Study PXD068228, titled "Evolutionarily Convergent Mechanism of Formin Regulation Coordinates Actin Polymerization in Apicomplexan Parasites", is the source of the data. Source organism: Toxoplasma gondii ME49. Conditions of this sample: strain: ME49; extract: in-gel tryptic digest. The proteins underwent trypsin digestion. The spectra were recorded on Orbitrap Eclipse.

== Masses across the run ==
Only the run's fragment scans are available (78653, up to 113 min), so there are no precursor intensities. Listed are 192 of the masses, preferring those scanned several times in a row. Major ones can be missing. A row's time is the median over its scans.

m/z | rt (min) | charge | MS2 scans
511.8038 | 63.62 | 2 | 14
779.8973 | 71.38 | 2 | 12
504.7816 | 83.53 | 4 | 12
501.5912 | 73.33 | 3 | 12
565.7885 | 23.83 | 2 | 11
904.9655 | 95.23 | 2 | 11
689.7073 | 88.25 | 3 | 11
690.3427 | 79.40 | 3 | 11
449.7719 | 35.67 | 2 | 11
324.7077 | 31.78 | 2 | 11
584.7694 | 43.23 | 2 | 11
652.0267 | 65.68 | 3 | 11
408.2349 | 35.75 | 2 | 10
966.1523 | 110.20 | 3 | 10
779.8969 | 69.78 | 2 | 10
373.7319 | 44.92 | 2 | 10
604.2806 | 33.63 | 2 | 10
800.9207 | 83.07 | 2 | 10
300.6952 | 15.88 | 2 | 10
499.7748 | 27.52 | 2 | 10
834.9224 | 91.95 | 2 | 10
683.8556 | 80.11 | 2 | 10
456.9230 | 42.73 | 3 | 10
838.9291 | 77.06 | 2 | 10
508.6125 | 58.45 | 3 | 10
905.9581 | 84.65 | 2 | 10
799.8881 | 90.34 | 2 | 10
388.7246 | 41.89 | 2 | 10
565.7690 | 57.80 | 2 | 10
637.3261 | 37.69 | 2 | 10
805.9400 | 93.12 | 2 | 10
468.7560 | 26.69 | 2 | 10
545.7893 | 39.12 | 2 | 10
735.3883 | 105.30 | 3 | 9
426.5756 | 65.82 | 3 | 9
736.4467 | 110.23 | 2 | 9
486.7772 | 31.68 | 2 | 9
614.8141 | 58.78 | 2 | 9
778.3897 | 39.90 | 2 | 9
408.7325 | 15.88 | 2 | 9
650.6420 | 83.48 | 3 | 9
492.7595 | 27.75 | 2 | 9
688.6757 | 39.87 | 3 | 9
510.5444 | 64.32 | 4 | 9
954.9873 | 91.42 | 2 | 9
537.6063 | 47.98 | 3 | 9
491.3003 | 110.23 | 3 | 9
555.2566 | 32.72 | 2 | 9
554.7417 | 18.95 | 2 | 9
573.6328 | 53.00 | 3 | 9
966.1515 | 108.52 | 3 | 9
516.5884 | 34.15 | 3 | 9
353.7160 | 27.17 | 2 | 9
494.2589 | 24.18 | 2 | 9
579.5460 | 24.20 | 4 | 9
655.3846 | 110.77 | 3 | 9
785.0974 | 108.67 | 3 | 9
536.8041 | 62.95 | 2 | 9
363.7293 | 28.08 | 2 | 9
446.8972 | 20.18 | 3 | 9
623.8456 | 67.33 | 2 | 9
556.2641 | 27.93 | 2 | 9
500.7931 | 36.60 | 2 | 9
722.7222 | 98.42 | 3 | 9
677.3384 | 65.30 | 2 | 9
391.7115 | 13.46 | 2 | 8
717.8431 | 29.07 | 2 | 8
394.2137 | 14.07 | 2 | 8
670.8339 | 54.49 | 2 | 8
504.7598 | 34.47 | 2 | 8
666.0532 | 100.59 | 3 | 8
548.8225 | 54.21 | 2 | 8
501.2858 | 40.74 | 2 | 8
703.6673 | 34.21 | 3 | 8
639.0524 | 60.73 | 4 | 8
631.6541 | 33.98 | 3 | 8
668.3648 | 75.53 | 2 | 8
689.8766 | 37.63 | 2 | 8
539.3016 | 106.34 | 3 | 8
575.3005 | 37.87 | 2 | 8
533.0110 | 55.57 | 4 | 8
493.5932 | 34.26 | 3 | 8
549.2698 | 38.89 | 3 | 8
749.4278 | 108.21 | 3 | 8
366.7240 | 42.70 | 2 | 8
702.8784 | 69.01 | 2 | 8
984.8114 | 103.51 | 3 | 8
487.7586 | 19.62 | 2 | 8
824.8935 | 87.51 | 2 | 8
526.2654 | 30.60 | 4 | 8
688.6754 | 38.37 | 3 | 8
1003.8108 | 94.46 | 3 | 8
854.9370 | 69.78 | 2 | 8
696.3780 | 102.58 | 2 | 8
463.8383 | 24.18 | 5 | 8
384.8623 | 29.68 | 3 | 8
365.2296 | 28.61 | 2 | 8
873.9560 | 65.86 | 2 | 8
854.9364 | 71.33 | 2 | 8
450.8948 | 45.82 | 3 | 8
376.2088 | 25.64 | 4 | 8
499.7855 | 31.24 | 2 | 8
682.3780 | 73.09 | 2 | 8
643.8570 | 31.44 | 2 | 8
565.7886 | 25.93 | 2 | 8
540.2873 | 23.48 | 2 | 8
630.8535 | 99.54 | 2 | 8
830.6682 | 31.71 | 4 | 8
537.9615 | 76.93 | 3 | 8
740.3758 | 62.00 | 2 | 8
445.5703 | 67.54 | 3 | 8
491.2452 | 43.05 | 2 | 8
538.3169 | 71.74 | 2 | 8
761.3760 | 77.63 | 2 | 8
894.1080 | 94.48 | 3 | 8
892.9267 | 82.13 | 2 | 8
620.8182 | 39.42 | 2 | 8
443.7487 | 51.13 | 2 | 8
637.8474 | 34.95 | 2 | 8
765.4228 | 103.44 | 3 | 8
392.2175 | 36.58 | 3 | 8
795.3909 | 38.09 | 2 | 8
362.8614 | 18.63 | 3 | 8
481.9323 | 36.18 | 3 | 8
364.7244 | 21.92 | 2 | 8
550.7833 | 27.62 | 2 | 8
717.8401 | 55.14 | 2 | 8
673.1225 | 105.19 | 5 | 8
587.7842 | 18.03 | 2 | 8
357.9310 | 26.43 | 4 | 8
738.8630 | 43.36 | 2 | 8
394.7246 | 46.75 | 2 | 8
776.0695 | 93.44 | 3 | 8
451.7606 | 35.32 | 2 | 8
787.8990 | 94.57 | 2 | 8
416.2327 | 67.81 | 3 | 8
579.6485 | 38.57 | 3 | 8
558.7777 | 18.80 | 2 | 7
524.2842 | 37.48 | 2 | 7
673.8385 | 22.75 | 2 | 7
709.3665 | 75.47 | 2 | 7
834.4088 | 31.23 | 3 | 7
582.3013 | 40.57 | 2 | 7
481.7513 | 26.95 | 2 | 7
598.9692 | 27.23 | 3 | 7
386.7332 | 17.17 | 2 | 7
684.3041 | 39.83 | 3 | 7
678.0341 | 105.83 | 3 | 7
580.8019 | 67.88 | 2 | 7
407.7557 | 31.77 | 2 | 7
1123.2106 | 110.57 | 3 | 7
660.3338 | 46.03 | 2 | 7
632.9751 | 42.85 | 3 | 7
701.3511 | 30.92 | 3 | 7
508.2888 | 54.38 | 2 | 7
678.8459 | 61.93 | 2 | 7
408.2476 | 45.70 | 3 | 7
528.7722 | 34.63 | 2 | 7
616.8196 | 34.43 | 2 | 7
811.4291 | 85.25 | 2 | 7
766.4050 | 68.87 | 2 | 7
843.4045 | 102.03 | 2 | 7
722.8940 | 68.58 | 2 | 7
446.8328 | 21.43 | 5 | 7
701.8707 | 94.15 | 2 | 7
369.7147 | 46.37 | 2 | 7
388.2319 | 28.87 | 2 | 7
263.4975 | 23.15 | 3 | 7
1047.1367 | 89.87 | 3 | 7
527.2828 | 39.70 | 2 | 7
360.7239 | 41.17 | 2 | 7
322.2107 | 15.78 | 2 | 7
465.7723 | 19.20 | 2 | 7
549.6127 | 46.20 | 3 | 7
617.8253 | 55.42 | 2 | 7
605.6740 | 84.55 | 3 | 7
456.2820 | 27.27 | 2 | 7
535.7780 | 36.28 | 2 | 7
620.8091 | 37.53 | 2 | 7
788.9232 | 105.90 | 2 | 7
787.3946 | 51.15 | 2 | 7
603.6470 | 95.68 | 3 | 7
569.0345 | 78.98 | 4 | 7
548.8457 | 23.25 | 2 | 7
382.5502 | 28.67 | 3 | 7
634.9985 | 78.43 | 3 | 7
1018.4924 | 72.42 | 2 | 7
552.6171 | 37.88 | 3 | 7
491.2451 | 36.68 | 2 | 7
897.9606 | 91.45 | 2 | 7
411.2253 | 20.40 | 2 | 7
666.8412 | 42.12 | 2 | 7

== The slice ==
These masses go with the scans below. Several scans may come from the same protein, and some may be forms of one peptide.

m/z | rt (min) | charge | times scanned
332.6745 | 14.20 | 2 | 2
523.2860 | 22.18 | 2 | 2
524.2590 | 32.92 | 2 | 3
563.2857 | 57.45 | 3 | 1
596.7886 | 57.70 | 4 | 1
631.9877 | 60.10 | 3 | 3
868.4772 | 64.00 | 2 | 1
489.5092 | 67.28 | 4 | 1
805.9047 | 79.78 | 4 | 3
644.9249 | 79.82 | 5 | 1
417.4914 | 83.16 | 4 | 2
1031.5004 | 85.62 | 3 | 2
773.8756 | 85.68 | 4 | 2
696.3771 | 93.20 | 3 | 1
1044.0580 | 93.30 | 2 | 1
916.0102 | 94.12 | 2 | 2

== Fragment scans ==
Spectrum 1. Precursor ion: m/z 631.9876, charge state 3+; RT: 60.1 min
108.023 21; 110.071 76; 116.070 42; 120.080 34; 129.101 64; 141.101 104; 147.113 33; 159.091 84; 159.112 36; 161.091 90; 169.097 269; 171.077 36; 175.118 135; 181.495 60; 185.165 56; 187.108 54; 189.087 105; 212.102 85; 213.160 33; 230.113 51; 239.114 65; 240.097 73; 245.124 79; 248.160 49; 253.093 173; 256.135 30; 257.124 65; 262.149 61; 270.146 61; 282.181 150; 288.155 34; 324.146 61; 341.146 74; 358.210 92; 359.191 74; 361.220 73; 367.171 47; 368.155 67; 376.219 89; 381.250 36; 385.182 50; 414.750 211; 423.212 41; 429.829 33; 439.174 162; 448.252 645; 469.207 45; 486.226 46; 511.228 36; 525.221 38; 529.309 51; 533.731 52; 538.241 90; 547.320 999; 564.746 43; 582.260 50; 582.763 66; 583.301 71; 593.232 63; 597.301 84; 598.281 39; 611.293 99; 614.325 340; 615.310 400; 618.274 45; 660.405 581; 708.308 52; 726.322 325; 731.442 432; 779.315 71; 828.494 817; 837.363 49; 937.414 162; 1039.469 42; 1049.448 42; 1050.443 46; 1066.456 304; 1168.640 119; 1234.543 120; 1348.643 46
Explained peaks: 175.12 y1 +R, 262.15 y2 +S, 361.22 y3 +V, 448.25 y4 +S, 547.32 y5 +V, 660.41 y6 +I, 731.44 y7 +A, 828.49 y8 +P, 414.75 y8(2+), 1168.64 y11 +PNE, 189.09 b2 +TS, 288.16 b3 +V, 611.29 b5 +WH, 726.32 b6 +D, 937.41 b8 +PN, 469.21 b8(2+), 1066.46 b9 +E, 533.73 b9(2+), 582.26 b10(2+) +P, 1234.54 b11 +A, 245.12 y2-NH3, 529.31 y5-H2O, 171.08 b2-H2O, 270.15 b3-H2O, 708.31 b6-H2O, 525.22 b9-NH3(2+), 161.09 a2, 583.30 a5, 141.10 internal PA-CO, 159.11 internal SV-CO, 169.10 internal PA, 185.17 internal IV-CO, 187.11 internal SV, 212.10 internal PN, 213.16 internal IV, 253.09 internal HD, 282.18 internal PAI, 324.15 internal WH, 341.15 internal PNE, 381.25 internal PAIV, 423.21 internal VWH, 439.17 internal WHD, 538.24 internal VWHD, 110.07 immonium H, 159.09 immonium W, 582.76 b10(2+) isotope
Candidates, best first:
  TSVWHDPNEPAIVSVSR | 99%
Source protein: Ubiquinol cytochrome c oxidoreductase, putative (TGME49_320220, A0A125YZC1)

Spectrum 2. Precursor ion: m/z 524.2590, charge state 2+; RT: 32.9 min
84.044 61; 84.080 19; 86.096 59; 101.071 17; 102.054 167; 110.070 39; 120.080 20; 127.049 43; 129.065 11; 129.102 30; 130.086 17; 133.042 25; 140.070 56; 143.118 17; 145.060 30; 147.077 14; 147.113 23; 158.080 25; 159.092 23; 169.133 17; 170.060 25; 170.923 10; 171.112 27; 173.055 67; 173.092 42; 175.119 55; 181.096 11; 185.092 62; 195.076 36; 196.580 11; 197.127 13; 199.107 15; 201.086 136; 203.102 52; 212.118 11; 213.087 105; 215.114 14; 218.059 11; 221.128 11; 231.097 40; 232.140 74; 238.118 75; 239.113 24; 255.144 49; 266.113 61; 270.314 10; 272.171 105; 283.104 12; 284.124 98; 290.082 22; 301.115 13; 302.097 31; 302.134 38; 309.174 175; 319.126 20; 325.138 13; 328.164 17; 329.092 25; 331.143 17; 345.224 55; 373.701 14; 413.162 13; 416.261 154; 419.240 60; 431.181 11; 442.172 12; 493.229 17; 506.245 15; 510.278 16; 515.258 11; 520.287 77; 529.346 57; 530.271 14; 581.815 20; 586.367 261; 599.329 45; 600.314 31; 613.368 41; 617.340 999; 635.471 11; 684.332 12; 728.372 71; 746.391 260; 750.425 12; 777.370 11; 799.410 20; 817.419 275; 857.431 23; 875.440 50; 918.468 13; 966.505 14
Explained peaks: 175.12 y1 +R, 272.17 y2 +P, 419.24 y3 +F, 520.29 y4 +T, 617.34 y5 +P, 309.17 y5(2+), 817.42 y7 +AE, 918.47 y8 +T, 231.10 b2 +ET, 302.13 b3 +A, 431.18 b4 +E, 255.14 y2-NH3, 599.33 y5-H2O, 600.31 y5-NH3, 728.37 y6-H2O, 799.41 y7-H2O, 213.09 b2-H2O, 284.12 b3-H2O, 413.16 b4-H2O, 102.05 a1, 203.10 a2, 515.26 precursor-H2O(2+), 171.11 internal PT-CO, 173.09 internal TA, 181.10 internal PT-H2O, 199.11 internal PT, 201.09 internal AE, 84.04 immonium E-H2O, 120.08 immonium F
Candidates, best first:
  ETAEPTFPR | 99%
Source protein: Ubiquinol cytochrome c oxidoreductase, putative (TGME49_320220, A0A125YZC1)

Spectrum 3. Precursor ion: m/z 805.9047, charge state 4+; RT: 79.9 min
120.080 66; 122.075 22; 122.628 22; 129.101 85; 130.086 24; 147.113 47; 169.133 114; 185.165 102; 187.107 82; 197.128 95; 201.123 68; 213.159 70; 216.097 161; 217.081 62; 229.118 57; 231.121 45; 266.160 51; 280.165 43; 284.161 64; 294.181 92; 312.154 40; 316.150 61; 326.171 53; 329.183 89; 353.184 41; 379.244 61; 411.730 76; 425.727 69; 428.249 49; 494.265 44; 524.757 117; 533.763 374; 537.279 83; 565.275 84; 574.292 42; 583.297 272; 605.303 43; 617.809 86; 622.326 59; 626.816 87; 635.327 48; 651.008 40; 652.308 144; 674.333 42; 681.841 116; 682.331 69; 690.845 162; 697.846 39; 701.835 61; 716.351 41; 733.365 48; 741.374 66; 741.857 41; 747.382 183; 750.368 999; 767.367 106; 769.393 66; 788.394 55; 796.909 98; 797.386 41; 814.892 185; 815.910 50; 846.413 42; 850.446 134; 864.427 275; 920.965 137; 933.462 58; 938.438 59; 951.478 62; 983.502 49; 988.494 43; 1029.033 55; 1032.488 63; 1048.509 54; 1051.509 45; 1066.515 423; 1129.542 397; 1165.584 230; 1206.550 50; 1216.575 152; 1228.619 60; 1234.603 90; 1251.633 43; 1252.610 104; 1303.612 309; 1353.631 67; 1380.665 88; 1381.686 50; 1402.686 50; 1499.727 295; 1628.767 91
Explained peaks: 147.11 y1 +K, 294.18 y2 +F, 537.28 y4 +GW, 767.37 y6 +TE, 1032.49 y8 +HQ, 1129.54 y9 +P, 565.28 y9(2+), 1216.58 y10 +S, 1303.61 y11 +S, 652.31 y11(2+), 1402.69 y12 +V, 701.84 y12(2+), 1499.73 y13 +P, 750.37 y13(2+), 1628.77 y14 +E, 814.89 y14(2+), 864.43 y15(2+) +V, 920.97 y16(2+) +L, 266.16 b2 +KH, 379.24 b3 +L, 494.27 b4 +D, 622.33 b5 +Q, 850.45 b7 +EV, 425.73 b7(2+), 951.48 b8 +T, 1066.52 b9 +D, 533.76 b9(2+), 1165.58 b10 +V, 583.30 b10(2+), 1252.61 b11 +S, 626.82 b11(2+), 1380.67 b12 +Q, 690.85 b12(2+), 747.38 b13(2+) +L, 796.91 b14(2+) +V, 129.10 y1-H2O, 130.09 y1-NH3, 741.37 y13-H2O(2+), 741.86 y13-NH3(2+), 605.30 b5-NH3, 733.37 b6-H2O, 933.46 b8-H2O, 1048.51 b9-H2O, 524.76 b9-H2O(2+), 574.29 b10-H2O(2+), 1234.60 b11-H2O, 617.81 b11-H2O(2+), 681.84 b12-H2O(2+), 682.33 b12-NH3(2+), 788.39 b14-NH3(2+), 169.13 internal PV-CO, 185.17 internal LV-CO, 187.11 internal VS, 197.13 internal PV, 201.12 internal VT, 213.16 internal LV, 216.10 internal SQ, 217.08 internal TD, 229.12 internal LD, 284.16 internal PVS, 316.15 internal VTD, 326.17 internal VEP, 329.18 internal SQL, 428.25 internal VSQL, 120.08 immonium F
Candidates, best first:
  KHLDQEVTDVSQLVEPVSSPHQTEGWFK | 99%
Source protein: Ubiquinol cytochrome c oxidoreductase, putative (TGME49_320220, A0A125YZC1)

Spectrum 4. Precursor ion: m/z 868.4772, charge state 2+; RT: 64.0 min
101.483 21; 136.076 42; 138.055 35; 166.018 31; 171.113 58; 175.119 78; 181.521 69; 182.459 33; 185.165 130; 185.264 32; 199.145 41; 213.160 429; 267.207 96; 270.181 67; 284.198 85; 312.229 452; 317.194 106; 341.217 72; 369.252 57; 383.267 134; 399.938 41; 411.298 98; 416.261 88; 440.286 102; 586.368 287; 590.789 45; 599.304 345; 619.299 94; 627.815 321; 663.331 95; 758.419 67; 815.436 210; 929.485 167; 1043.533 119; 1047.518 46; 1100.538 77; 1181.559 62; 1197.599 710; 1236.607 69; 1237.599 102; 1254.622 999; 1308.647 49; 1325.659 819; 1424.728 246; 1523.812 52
Explained peaks: 175.12 y1 +R, 317.19 y3 +AA, 416.26 y4 +V, 586.37 y6 +GL, 758.42 y8 +GD, 815.44 y9 +G, 929.49 y10 +N, 1043.53 y11 +N, 1100.54 y12 +G, 1197.60 y13 +P, 599.30 y13(2+), 1254.62 y14 +G, 627.82 y14(2+), 1325.66 y15 +A, 663.33 y15(2+), 1424.73 y16 +V, 213.16 b2 +VL, 312.23 b3 +V, 411.30 b4 +V, 590.79 y13-NH3(2+), 1236.61 y14-H2O, 1237.60 y14-NH3, 619.30 y14-NH3(2+), 185.17 a2, 171.11 internal VA, 199.15 internal VV, 270.18 internal VVA, 284.20 internal LVA, 341.22 internal GLVA, 383.27 internal LVVA
Candidates, best first:
  VLVVAGPGNNGGDGLVAAR | 99%
Source protein: NAD(P)H-hydrate epimerase (TGRH88_063390, A0A7J6JW48)

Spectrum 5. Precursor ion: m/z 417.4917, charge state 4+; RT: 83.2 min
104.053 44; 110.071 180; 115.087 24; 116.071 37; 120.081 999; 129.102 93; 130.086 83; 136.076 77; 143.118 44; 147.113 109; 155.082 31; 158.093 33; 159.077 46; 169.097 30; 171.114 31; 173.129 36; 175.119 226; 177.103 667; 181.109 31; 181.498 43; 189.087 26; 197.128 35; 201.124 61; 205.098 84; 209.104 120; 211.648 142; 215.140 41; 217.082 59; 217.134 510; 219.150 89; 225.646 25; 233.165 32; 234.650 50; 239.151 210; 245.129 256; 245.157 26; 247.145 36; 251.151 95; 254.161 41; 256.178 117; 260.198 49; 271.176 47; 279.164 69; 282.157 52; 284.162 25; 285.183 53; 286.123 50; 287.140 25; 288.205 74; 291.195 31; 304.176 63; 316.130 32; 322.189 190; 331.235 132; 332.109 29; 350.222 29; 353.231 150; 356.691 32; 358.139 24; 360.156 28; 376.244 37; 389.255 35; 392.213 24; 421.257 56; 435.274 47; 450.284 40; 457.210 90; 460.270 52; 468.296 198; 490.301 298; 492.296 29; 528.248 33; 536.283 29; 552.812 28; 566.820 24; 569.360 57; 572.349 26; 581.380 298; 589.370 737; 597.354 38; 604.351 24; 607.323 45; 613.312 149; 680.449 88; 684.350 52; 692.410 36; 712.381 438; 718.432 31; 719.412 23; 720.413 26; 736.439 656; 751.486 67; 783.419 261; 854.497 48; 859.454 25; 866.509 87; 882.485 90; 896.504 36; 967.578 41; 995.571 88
Explained peaks: 147.11 y1 +K, 260.20 y2 +L, 331.24 y3 +A, 468.30 y4 +H, 234.65 y4(2+), 581.38 y5 +L, 291.20 y5(2+), 680.45 y6 +V, 751.49 y7 +A, 376.24 y7(2+), 866.51 y8 +D, 604.35 y11(2+) +PPF, 205.10 b2 +GF, 460.27 b4 +VR, 279.16 b5(2+) +P, 129.10 y1-H2O, 130.09 y1-NH3, 450.28 y4-H2O, 995.57 y9-H2O, 177.10 a2, 322.19 internal LHA, 350.22 internal VLH, 353.23 internal VRP, 360.16 internal PFD, 421.26 internal AVLH, 435.27 internal LHAL, 457.21 internal PPFD, 528.25 internal PPFDA, 110.07 immonium H, 120.08 immonium F
Candidates, best first:
  GFVRPPFDAVLHALK | 99%
Source protein: NAD(P)H-hydrate epimerase (TGRH88_063390, A0A7J6JW48)

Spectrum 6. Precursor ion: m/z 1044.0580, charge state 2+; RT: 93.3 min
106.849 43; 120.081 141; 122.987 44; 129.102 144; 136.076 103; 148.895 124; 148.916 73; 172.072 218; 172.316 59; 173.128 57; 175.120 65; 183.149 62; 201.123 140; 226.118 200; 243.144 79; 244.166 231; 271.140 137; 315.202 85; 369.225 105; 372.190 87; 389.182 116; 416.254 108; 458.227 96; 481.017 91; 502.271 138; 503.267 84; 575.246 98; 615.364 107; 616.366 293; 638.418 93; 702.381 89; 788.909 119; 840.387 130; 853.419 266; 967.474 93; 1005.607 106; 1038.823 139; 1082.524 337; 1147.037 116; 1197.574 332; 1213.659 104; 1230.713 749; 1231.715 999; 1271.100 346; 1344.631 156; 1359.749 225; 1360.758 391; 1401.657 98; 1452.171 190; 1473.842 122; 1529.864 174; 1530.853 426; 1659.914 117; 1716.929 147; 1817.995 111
Explained peaks: 244.17 y2 +PK, 315.20 y3 +A, 416.25 y4 +T, 616.37 y6 +SL, 1005.61 y9 +YLI, 1230.71 y11 +PQ, 1359.75 y12 +E, 1529.86 y14 +GL, 172.07 b2 +GN, 271.14 b3 +V, 372.19 b4 +T, 1082.52 b11, 129.10 y1-H2O, 840.39 b9-NH3, 243.14 a3, 389.18 internal PQY, 502.27 internal PQYL, 702.38 internal PQYLIS, 136.08 immonium Y, 1231.72 y11 isotope
Candidates, best first:
  GNVTGEGLEPQYLISLTAPK | 99%
Source protein: NAD(P)H-hydrate epimerase (TGRH88_063390, A0A7J6JW48)

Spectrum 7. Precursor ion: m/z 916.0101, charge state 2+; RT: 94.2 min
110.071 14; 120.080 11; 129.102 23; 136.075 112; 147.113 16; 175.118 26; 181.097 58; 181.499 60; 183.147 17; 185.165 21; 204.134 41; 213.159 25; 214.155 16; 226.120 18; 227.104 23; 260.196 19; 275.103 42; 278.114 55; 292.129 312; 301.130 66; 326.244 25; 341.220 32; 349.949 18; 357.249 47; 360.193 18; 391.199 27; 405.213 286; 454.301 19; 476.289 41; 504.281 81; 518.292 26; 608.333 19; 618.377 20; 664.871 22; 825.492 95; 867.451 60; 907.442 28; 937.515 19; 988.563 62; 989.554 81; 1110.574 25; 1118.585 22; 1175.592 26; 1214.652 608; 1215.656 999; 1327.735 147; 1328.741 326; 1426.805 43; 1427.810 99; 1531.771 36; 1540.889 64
Explained peaks: 175.12 y1 +R, 825.49 y8, 988.56 y9 +Y, 1214.65 y11 +PE, 1327.74 y12 +L, 1426.81 y13 +V, 292.13 b2 +YQ, 405.21 b3 +L, 504.28 b4 +V, 275.10 b2-NH3, 476.29 a4, 185.17 internal LV-CO, 213.16 internal LV, 227.10 internal PE, 326.24 internal LVL, 341.22 internal QLV, 454.30 internal QLVL, 136.08 immonium Y
Candidates, best first:
  YQLVLPEYPGIQGVVR | 90%
Source protein: NAD(P)H-hydrate epimerase (TGRH88_063390, A0A7J6JW48)

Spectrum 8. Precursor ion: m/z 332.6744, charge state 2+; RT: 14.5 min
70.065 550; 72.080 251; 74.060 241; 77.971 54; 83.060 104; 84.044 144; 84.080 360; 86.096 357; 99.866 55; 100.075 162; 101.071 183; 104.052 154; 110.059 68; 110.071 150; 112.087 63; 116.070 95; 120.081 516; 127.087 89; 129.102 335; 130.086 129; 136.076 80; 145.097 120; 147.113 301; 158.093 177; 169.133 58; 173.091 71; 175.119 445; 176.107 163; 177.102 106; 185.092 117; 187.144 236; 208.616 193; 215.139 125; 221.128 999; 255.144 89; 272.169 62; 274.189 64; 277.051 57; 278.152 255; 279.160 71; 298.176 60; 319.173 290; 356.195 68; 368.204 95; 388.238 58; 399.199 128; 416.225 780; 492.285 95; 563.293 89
Explained peaks: -
Candidates, best first: unassigned

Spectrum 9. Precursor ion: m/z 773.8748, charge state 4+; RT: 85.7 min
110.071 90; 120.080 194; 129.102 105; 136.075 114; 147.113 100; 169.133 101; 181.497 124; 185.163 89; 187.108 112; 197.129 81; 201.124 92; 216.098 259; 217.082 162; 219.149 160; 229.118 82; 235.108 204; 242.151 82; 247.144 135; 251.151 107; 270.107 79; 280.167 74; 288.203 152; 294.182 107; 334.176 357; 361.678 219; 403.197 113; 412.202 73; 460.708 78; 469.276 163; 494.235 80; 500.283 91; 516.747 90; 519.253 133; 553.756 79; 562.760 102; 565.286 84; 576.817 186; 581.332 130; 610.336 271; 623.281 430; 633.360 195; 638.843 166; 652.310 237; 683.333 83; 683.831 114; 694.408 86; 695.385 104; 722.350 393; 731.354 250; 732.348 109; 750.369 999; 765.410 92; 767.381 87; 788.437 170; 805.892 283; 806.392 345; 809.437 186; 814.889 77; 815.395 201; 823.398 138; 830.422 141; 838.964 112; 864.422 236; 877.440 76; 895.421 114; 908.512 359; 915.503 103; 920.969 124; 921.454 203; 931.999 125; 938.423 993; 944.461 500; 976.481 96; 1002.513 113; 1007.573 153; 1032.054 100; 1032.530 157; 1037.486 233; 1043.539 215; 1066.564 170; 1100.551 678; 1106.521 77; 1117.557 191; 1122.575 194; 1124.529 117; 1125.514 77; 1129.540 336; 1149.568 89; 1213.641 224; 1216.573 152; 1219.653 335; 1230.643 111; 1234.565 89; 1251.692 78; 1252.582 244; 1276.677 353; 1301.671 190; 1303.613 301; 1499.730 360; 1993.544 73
Relative to scan 3, this peptide measures about 128.12 Da lighter. Recurring here: scan 3's y10, y11, y11(2+), y13, y13(2+), y14(2+), y15(2+) and y16(2+). Shifted by that mass, divided by the ion's charge: that scan's b10 to 1037.49 (b9 here), b11(2+) to 562.76 (b10(2+) here), b13(2+) to 683.33 (b12(2+) here).
Explained peaks: 147.11 y1 +K, 294.18 y2 +F, 767.38 y6, 895.42 y7 +Q, 516.75 y8(2+) +H, 1129.54 y9 +P, 565.29 y9(2+), 1216.57 y10 +S, 1303.61 y11 +S, 652.31 y11(2+), 1499.73 y13 +PV, 750.37 y13(2+), 814.89 y14(2+) +E, 864.42 y15(2+) +V, 920.97 y16(2+) +L, 251.15 b2 +HL, 494.24 b4 +DQ, 623.28 b5 +E, 722.35 b6 +V, 361.68 b6(2+), 823.40 b7 +T, 412.20 b7(2+), 938.42 b8 +D, 1037.49 b9 +V, 519.25 b9(2+), 1124.53 b10 +S, 562.76 b10(2+), 1252.58 b11 +Q, 683.33 b12(2+) +L, 129.10 y1-H2O, 805.89 y14-H2O(2+), 976.48 y17-NH3(2+), 403.20 b7-H2O(2+), 460.71 b8-H2O(2+), 1106.52 b10-H2O, 553.76 b10-H2O(2+), 1234.57 b11-H2O, 169.13 internal PV-CO, 187.11 internal VS, 197.13 internal PV, 201.12 internal VT, 216.10 internal SQ, 217.08 internal TD, 229.12 internal LD, 242.15 internal QL, 110.07 immonium H, 120.08 immonium F, 683.83 b12(2+) isotope, 806.39 y14-H2O(2+) isotope
Candidates, best first:
  HLDQEVTDVSQLVEPVSSPHQTEGWFK | 90%
Source protein: Ubiquinol cytochrome c oxidoreductase, putative (TGME49_320220, A0A125YZC1)
Apparently also in the isolation window: SFVIGVNVC(cam)APDLR (2+, m/z 773.91): 235.11 b2, 288.20 y2, 334.18 b3, 500.28 y4, 731.35 y6, 830.42 y7, 944.46 y8, 1100.55 y10, 1213.64 y11

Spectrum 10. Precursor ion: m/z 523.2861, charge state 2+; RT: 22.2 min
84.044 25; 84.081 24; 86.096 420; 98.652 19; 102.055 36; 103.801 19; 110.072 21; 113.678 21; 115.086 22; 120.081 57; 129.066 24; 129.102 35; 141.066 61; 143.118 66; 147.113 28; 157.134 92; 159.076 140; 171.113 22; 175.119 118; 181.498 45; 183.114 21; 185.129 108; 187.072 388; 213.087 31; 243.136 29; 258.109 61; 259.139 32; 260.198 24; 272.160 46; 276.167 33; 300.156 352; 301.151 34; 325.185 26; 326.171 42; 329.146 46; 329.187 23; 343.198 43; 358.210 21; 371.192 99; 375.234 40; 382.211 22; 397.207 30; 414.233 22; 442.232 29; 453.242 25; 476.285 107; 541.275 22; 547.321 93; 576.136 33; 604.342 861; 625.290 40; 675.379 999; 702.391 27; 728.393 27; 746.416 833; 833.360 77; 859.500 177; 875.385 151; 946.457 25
Explained peaks: 175.12 y1 +R, 276.17 y2 +T, 375.23 y3 +V, 476.29 y4 +T, 547.32 y5 +A, 604.34 y6 +G, 675.38 y7 +A, 746.42 y8 +A, 859.50 y9 +L, 187.07 b2 +GE, 300.16 b3 +L, 371.19 b4 +A, 442.23 b5 +A, 259.14 y2-NH3, 358.21 y3-NH3, 329.19 y7-H2O(2+), 159.08 a2, 272.16 a3, 343.20 a4, 414.23 a5, 129.07 internal AG, 157.13 internal LA-CO, 185.13 internal LA, 243.14 internal EL, 301.15 internal AGAT, 84.04 immonium E-H2O, 86.10 immonium L/I, 102.06 immonium E
Candidates, best first:
  GELAAGATVTR | 99%
Source protein: Ubiquinol cytochrome c oxidoreductase, putative (TGME49_320220, A0A125YZC1)

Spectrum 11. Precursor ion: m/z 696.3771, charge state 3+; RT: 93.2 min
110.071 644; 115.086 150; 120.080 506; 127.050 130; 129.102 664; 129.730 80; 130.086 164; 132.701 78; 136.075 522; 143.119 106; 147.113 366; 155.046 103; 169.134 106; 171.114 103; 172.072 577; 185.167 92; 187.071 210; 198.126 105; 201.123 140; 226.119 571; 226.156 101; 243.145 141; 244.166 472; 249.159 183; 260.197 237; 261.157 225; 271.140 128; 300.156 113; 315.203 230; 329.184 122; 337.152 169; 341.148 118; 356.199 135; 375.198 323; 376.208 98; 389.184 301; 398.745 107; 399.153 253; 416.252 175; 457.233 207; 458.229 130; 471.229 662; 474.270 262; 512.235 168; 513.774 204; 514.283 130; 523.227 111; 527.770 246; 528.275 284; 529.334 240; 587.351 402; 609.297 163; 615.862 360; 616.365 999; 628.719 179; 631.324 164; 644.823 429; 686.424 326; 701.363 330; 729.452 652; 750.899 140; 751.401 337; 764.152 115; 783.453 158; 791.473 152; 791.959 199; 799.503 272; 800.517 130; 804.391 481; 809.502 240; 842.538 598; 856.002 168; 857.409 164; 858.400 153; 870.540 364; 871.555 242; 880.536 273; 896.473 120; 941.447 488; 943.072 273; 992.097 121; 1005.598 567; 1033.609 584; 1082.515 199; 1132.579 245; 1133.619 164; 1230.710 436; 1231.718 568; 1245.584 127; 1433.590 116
The same neutral mass as scan 6, at another charge and at about the same time. Shared peaks include scan 6's b3, b11, y2, y3, y4, y6, y9 and y11.
Explained peaks: 147.11 y1 +K, 244.17 y2 +P, 315.20 y3 +A, 416.25 y4 +T, 529.33 y5 +L, 616.37 y6 +S, 729.45 y7 +I, 842.54 y8 +L, 1005.60 y9 +Y, 1230.71 y11 +PQ, 615.86 y11(2+), 172.07 b2 +GN, 271.14 b3 +V, 857.41 b9, 1082.52 b11 +PQ, 1245.58 b12 +Y, 129.10 y1-H2O, 130.09 y1-NH3, 226.16 y2-H2O, 155.05 b2-NH3, 243.15 a3, 300.16 internal EGL, 389.18 internal PQY, 136.08 immonium Y, 1231.72 y11 isotope
Candidates, best first:
  GNVTGEGLEPQYLISLTAPK | 90%
Source protein: NAD(P)H-hydrate epimerase (TGRH88_063390, A0A7J6JW48)

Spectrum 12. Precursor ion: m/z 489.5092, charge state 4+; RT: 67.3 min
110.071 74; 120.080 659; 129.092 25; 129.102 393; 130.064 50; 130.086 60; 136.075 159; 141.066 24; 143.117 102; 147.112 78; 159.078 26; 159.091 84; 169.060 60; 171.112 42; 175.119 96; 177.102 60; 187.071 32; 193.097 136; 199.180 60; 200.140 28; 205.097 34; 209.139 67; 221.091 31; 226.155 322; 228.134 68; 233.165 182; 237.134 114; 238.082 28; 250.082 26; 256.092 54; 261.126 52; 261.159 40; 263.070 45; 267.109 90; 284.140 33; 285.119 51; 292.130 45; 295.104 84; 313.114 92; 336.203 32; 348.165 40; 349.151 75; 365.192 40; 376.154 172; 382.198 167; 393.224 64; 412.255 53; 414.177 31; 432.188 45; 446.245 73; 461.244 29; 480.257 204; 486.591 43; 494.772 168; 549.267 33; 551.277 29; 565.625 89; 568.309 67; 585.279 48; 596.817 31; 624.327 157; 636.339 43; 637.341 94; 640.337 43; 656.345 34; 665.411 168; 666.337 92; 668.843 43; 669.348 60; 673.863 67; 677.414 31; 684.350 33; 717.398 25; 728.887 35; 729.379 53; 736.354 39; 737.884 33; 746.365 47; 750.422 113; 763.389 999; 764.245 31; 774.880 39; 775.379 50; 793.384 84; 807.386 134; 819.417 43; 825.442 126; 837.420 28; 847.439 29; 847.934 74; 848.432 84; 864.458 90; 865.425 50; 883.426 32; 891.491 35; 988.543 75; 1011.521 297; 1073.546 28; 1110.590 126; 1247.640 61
Explained peaks: 147.11 y1 +K, 412.26 y4 +PPA, 665.41 y6 +PR, 825.44 y7 +C(cam), 1011.52 y8 +W, 1110.59 y9 +V, 1247.64 y10 +H, 624.33 y10(2+), 673.86 y11(2+) +V, 737.88 y12(2+) +Q, 819.42 y13(2+) +Y, 847.93 y14(2+) +G, 565.63 y14(3+), 261.16 b2 +LF, 129.10 y1-H2O, 130.09 y1-NH3, 200.14 y2-H2O, 729.38 y12-NH3(2+), 763.39 b12-H2O(2+), 233.17 a2, 177.10 internal FG-CO, 193.10 internal GY-CO, 205.10 internal FG, 209.14 internal VH-CO, 221.09 internal GY, 228.13 internal QV, 237.13 internal VH, 292.13 internal YQ, 336.20 internal VHV, 349.15 internal GYQ, 365.19 internal QVH, 110.07 immonium H, 120.08 immonium F, 136.08 immonium Y, 159.09 immonium W, 848.43 y14(2+) isotope
Candidates, best first:
  LFGYQVHVWC(cam)PRPPAK | 99%
Source protein: NAD(P)H-hydrate epimerase (TGRH88_063390, A0A7J6JW48)
Apparently also in the isolation window: EGSGFPKPWSAFR (3+, m/z 489.25): 175.12 y1, 187.07 b2, 393.22 y3, 480.26 y4, 666.34 y5, 988.54 y8

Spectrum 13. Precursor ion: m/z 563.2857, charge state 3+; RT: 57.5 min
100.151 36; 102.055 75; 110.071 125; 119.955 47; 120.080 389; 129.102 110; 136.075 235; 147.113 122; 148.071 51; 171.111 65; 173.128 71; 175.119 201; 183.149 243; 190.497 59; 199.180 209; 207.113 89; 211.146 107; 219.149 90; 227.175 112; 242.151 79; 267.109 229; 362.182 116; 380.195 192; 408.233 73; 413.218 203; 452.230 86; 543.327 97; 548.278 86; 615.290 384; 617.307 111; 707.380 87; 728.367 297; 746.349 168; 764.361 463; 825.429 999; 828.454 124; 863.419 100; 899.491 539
Explained peaks: 175.12 y1 +R, 452.23 y3 +YN, 615.29 y4 +Y, 728.37 y5 +L, 825.43 y6 +P, 413.22 y6(2+), 267.11 b2 +HE, 380.20 b3 +L, 548.28 b5 +PA, 764.36 b7 +SE, 863.42 b8 +V, 362.18 b3-H2O, 617.31 b6-H2O, 746.35 b7-H2O, 183.15 internal LP-CO, 211.15 internal LP, 102.06 immonium E, 110.07 immonium H, 136.08 immonium Y
Candidates, best first:
  HELPASEVPLYYNR | 99%
Source protein: Ubiquinol cytochrome c oxidoreductase, putative (TGME49_320220, A0A125YZC1)

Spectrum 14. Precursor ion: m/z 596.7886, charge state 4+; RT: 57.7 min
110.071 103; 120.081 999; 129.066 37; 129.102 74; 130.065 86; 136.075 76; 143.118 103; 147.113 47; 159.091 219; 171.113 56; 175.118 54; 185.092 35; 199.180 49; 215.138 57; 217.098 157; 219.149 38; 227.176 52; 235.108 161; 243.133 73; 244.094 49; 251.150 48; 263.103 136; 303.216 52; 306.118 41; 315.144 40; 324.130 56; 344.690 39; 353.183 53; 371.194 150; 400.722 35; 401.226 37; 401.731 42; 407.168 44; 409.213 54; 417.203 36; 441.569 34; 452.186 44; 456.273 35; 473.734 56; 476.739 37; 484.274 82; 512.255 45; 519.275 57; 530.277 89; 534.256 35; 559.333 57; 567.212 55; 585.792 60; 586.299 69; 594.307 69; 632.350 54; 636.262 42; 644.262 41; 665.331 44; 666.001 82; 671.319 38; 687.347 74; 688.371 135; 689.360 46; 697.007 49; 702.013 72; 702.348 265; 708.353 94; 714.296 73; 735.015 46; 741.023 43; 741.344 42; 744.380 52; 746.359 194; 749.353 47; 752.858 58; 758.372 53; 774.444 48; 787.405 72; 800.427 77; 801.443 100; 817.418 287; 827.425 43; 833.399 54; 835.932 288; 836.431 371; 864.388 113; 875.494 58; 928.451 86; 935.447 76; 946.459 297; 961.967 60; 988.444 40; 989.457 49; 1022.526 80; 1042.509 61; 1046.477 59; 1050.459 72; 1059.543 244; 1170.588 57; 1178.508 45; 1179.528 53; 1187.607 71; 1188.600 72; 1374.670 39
Explained peaks: 147.11 y1 +K, 303.22 y2 +R, 559.33 y4 +QQ, 688.37 y5 +E, 344.69 y5(2+), 817.42 y6 +E, 409.21 y6(2+), 946.46 y7 +E, 473.73 y7(2+), 1059.54 y8 +L, 530.28 y8(2+), 1187.61 y9 +Q, 594.31 y9(2+), 687.35 y10(2+) +W, 787.41 y12(2+) +SL, 835.93 y13(2+) +P, 961.97 y15(2+) +DH, 665.33 y16(3+) +A, 746.36 y18(3+) +DQ, 263.10 b2 +FD, 129.10 y1-H2O, 928.45 y7-H2O, 1042.51 y8-NH3, 1170.59 y9-NH3, 585.79 y9-NH3(2+), 827.43 y13-NH3(2+), 1179.53 b10-H2O, 235.11 a2, 185.09 internal PS, 215.14 internal LE-CO, 243.13 internal LE, 244.09 internal DQ, 315.14 internal WQ, 324.13 internal ADH, 353.18 internal QLE-H2O, 371.19 internal QLE, 110.07 immonium H, 120.08 immonium F, 159.09 immonium W, 586.30 y9-NH3(2+) isotope, 836.43 y13(2+) isotope, 1188.60 y9 isotope
Candidates, best first:
  FDQADHPSLWQLEEEQQRK | 99%
Source protein: Ubiquinol cytochrome c oxidoreductase, putative (TGME49_320220, A0A125YZC1)

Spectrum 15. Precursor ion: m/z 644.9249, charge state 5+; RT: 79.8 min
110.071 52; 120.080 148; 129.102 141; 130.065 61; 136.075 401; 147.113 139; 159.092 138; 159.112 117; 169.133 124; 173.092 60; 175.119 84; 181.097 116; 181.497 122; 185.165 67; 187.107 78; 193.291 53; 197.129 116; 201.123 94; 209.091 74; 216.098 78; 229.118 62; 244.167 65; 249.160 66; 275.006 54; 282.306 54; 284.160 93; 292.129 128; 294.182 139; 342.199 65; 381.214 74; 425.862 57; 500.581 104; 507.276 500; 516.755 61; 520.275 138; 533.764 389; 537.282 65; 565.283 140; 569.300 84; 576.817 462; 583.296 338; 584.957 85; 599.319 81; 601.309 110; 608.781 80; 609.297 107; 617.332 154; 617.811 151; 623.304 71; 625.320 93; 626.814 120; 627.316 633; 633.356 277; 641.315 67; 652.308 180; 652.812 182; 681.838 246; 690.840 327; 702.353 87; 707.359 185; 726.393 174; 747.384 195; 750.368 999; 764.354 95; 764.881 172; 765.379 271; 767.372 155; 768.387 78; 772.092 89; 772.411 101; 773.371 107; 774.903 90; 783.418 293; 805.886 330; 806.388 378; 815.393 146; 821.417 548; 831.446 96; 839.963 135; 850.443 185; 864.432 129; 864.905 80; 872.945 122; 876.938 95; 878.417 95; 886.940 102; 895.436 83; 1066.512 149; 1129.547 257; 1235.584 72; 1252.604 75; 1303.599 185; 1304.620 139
Same neutral mass as scan 3, in a different charge state and at about the same time. The peaks in common include that scan's y4, y6, y9, y9(2+), y11, y11(2+), y13(2+) and y15(2+).
Explained peaks: 147.11 y1 +K, 294.18 y2 +F, 537.28 y4 +GW, 767.37 y6 +TE, 895.44 y7 +Q, 516.76 y8(2+) +H, 1129.55 y9 +P, 565.28 y9(2+), 608.78 y10(2+) +S, 1303.60 y11 +S, 652.31 y11(2+), 750.37 y13(2+) +PV, 500.58 y13(3+), 864.43 y15(2+) +VE, 850.44 b7, 1066.51 b9 +TD, 533.76 b9(2+), 583.30 b10(2+) +V, 1252.60 b11 +S, 626.81 b11(2+), 690.84 b12(2+) +Q, 747.38 b13(2+) +L, 129.10 y1-H2O, 878.42 y7-NH3, 805.89 y14-H2O(2+), 806.39 y14-NH3(2+), 1235.58 b11-NH3, 617.81 b11-H2O(2+), 681.84 b12-H2O(2+), 641.32 precursor-H2O(5+), 159.11 internal VS-CO, 169.13 internal PV-CO, 187.11 internal VS, 197.13 internal PV, 201.12 internal VT, 216.10 internal SQ, 229.12 internal LD, 284.16 internal PVS, 110.07 immonium H, 120.08 immonium F, 159.09 immonium W, 652.81 y11(2+) isotope
Candidates, best first:
  KHLDQEVTDVSQLVEPVSSPHQTEGWFK | 99%
Source protein: Ubiquinol cytochrome c oxidoreductase, putative (TGME49_320220, A0A125YZC1)

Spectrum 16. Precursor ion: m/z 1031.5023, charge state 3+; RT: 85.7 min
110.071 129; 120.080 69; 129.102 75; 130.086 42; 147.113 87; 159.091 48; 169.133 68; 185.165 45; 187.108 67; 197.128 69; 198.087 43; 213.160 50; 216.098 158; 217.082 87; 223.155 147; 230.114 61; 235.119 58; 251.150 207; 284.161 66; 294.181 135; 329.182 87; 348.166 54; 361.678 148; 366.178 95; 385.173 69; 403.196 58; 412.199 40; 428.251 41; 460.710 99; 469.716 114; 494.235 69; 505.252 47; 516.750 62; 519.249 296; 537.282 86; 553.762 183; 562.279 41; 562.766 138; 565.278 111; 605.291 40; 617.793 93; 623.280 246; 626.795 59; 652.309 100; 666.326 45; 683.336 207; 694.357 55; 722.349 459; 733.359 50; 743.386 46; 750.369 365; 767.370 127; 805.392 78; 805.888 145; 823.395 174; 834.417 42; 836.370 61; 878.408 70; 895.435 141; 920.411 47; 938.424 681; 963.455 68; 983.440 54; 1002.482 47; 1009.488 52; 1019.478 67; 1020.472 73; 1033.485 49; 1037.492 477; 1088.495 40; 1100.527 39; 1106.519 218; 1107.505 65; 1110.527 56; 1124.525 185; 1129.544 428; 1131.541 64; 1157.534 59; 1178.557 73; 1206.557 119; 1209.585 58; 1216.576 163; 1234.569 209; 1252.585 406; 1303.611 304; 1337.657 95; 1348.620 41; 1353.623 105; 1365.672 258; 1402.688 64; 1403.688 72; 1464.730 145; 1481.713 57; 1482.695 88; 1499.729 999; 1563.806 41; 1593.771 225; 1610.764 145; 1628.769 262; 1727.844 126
The same neutral mass as scan 9, in a different charge state and at about the same time. The peaks in common include that scan's y8(2+), y9, y9(2+), y10, y11, y11(2+), y13 and y13(2+).
Explained peaks: 147.11 y1 +K, 294.18 y2 +F, 537.28 y4 +GW, 666.33 y5 +E, 767.37 y6 +T, 895.44 y7 +Q, 516.75 y8(2+) +H, 1129.54 y9 +P, 565.28 y9(2+), 1216.58 y10 +S, 1303.61 y11 +S, 652.31 y11(2+), 1402.69 y12 +V, 1499.73 y13 +P, 750.37 y13(2+), 1628.77 y14 +E, 1727.84 y15 +V, 251.15 b2 +HL, 366.18 b3 +D, 494.24 b4 +Q, 623.28 b5 +E, 722.35 b6 +V, 361.68 b6(2+), 823.40 b7 +T, 412.20 b7(2+), 938.42 b8 +D, 469.72 b8(2+), 1037.49 b9 +V, 519.25 b9(2+), 1124.53 b10 +S, 562.77 b10(2+), 1252.59 b11 +Q, 626.80 b11(2+), 1365.67 b12 +L, 683.34 b12(2+), 1464.73 b13 +V, 1593.77 b14 +E, 129.10 y1-H2O, 130.09 y1-NH3, 878.41 y7-NH3, 1481.71 y13-H2O, 1482.70 y13-NH3, 1610.76 y14-H2O, 805.89 y14-H2O(2+), 348.17 b3-H2O, 805.39 b7-H2O, 403.20 b7-H2O(2+), 920.41 b8-H2O, 460.71 b8-H2O(2+), 1019.48 b9-H2O, 1020.47 b9-NH3, 1106.52 b10-H2O, 1107.51 b10-NH3, 553.76 b10-H2O(2+), 1234.57 b11-H2O, 617.79 b11-H2O(2+), 223.16 a2, 694.36 a6, 169.13 internal PV-CO, 185.17 internal LV-CO, 187.11 internal VS, 197.13 internal PV, 198.09 internal SQ-H2O, 213.16 internal LV, 216.10 internal SQ, 217.08 internal TD, 230.11 internal QT, 235.12 internal PH, 284.16 internal PVS, 329.18 internal SQL, 428.25 internal VSQL, 110.07 immonium H, 120.08 immonium F, 159.09 immonium W, 1403.69 y12 isotope
Candidates, best first:
  HLDQEVTDVSQLVEPVSSPHQTEGWFK | 99%
Source protein: Ubiquinol cytochrome c oxidoreductase, putative (TGME49_320220, A0A125YZC1)

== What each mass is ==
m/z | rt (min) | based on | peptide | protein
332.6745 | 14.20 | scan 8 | unknown | -
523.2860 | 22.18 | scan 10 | GELAAGATVTR | Ubiquinol cytochrome c oxidoreductase, putative (A0A125YZC1)
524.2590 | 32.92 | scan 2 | ETAEPTFPR | Ubiquinol cytochrome c oxidoreductase, putative (A0A125YZC1)
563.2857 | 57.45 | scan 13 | HELPASEVPLYYNR | Ubiquinol cytochrome c oxidoreductase, putative (A0A125YZC1)
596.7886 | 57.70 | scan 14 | FDQADHPSLWQLEEEQQRK | Ubiquinol cytochrome c oxidoreductase, putative (A0A125YZC1)
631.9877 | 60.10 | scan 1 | TSVWHDPNEPAIVSVSR | Ubiquinol cytochrome c oxidoreductase, putative (A0A125YZC1)
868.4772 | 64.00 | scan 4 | VLVVAGPGNNGGDGLVAAR | NAD(P)H-hydrate epimerase (A0A7J6JW48)
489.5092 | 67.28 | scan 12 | LFGYQVHVWC(cam)PRPPAK | NAD(P)H-hydrate epimerase (A0A7J6JW48)
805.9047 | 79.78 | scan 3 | KHLDQEVTDVSQLVEPVSSPHQTEGWFK | Ubiquinol cytochrome c oxidoreductase, putative (A0A125YZC1)
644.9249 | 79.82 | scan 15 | KHLDQEVTDVSQLVEPVSSPHQTEGWFK | Ubiquinol cytochrome c oxidoreductase, putative (A0A125YZC1)
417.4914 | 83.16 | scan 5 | GFVRPPFDAVLHALK | NAD(P)H-hydrate epimerase (A0A7J6JW48)
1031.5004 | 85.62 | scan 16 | HLDQEVTDVSQLVEPVSSPHQTEGWFK | Ubiquinol cytochrome c oxidoreductase, putative (A0A125YZC1)
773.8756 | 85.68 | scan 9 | HLDQEVTDVSQLVEPVSSPHQTEGWFK | Ubiquinol cytochrome c oxidoreductase, putative (A0A125YZC1)
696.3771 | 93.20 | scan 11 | GNVTGEGLEPQYLISLTAPK | NAD(P)H-hydrate epimerase (A0A7J6JW48)
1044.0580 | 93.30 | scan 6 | GNVTGEGLEPQYLISLTAPK | NAD(P)H-hydrate epimerase (A0A7J6JW48)
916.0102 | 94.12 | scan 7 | YQLVLPEYPGIQGVVR | NAD(P)H-hydrate epimerase (A0A7J6JW48)

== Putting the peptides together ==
- Scans 1, 2, 3, 9, 10, 13, 14, 15 and 16: 7 peptides of Ubiquinol cytochrome c oxidoreductase, putative (TGME49_320220, A0A125YZC1). These scans cover residues 171-230, 239-247 and 254-281 of its 487 residues.
- Scans 4, 5, 6, 7, 11 and 12: 5 peptides of NAD(P)H-hydrate epimerase (TGRH88_063390, A0A7J6JW48). These scans cover residues 63-81, 85-100, 142-156, 176-195 and 220-235 of its 237 residues.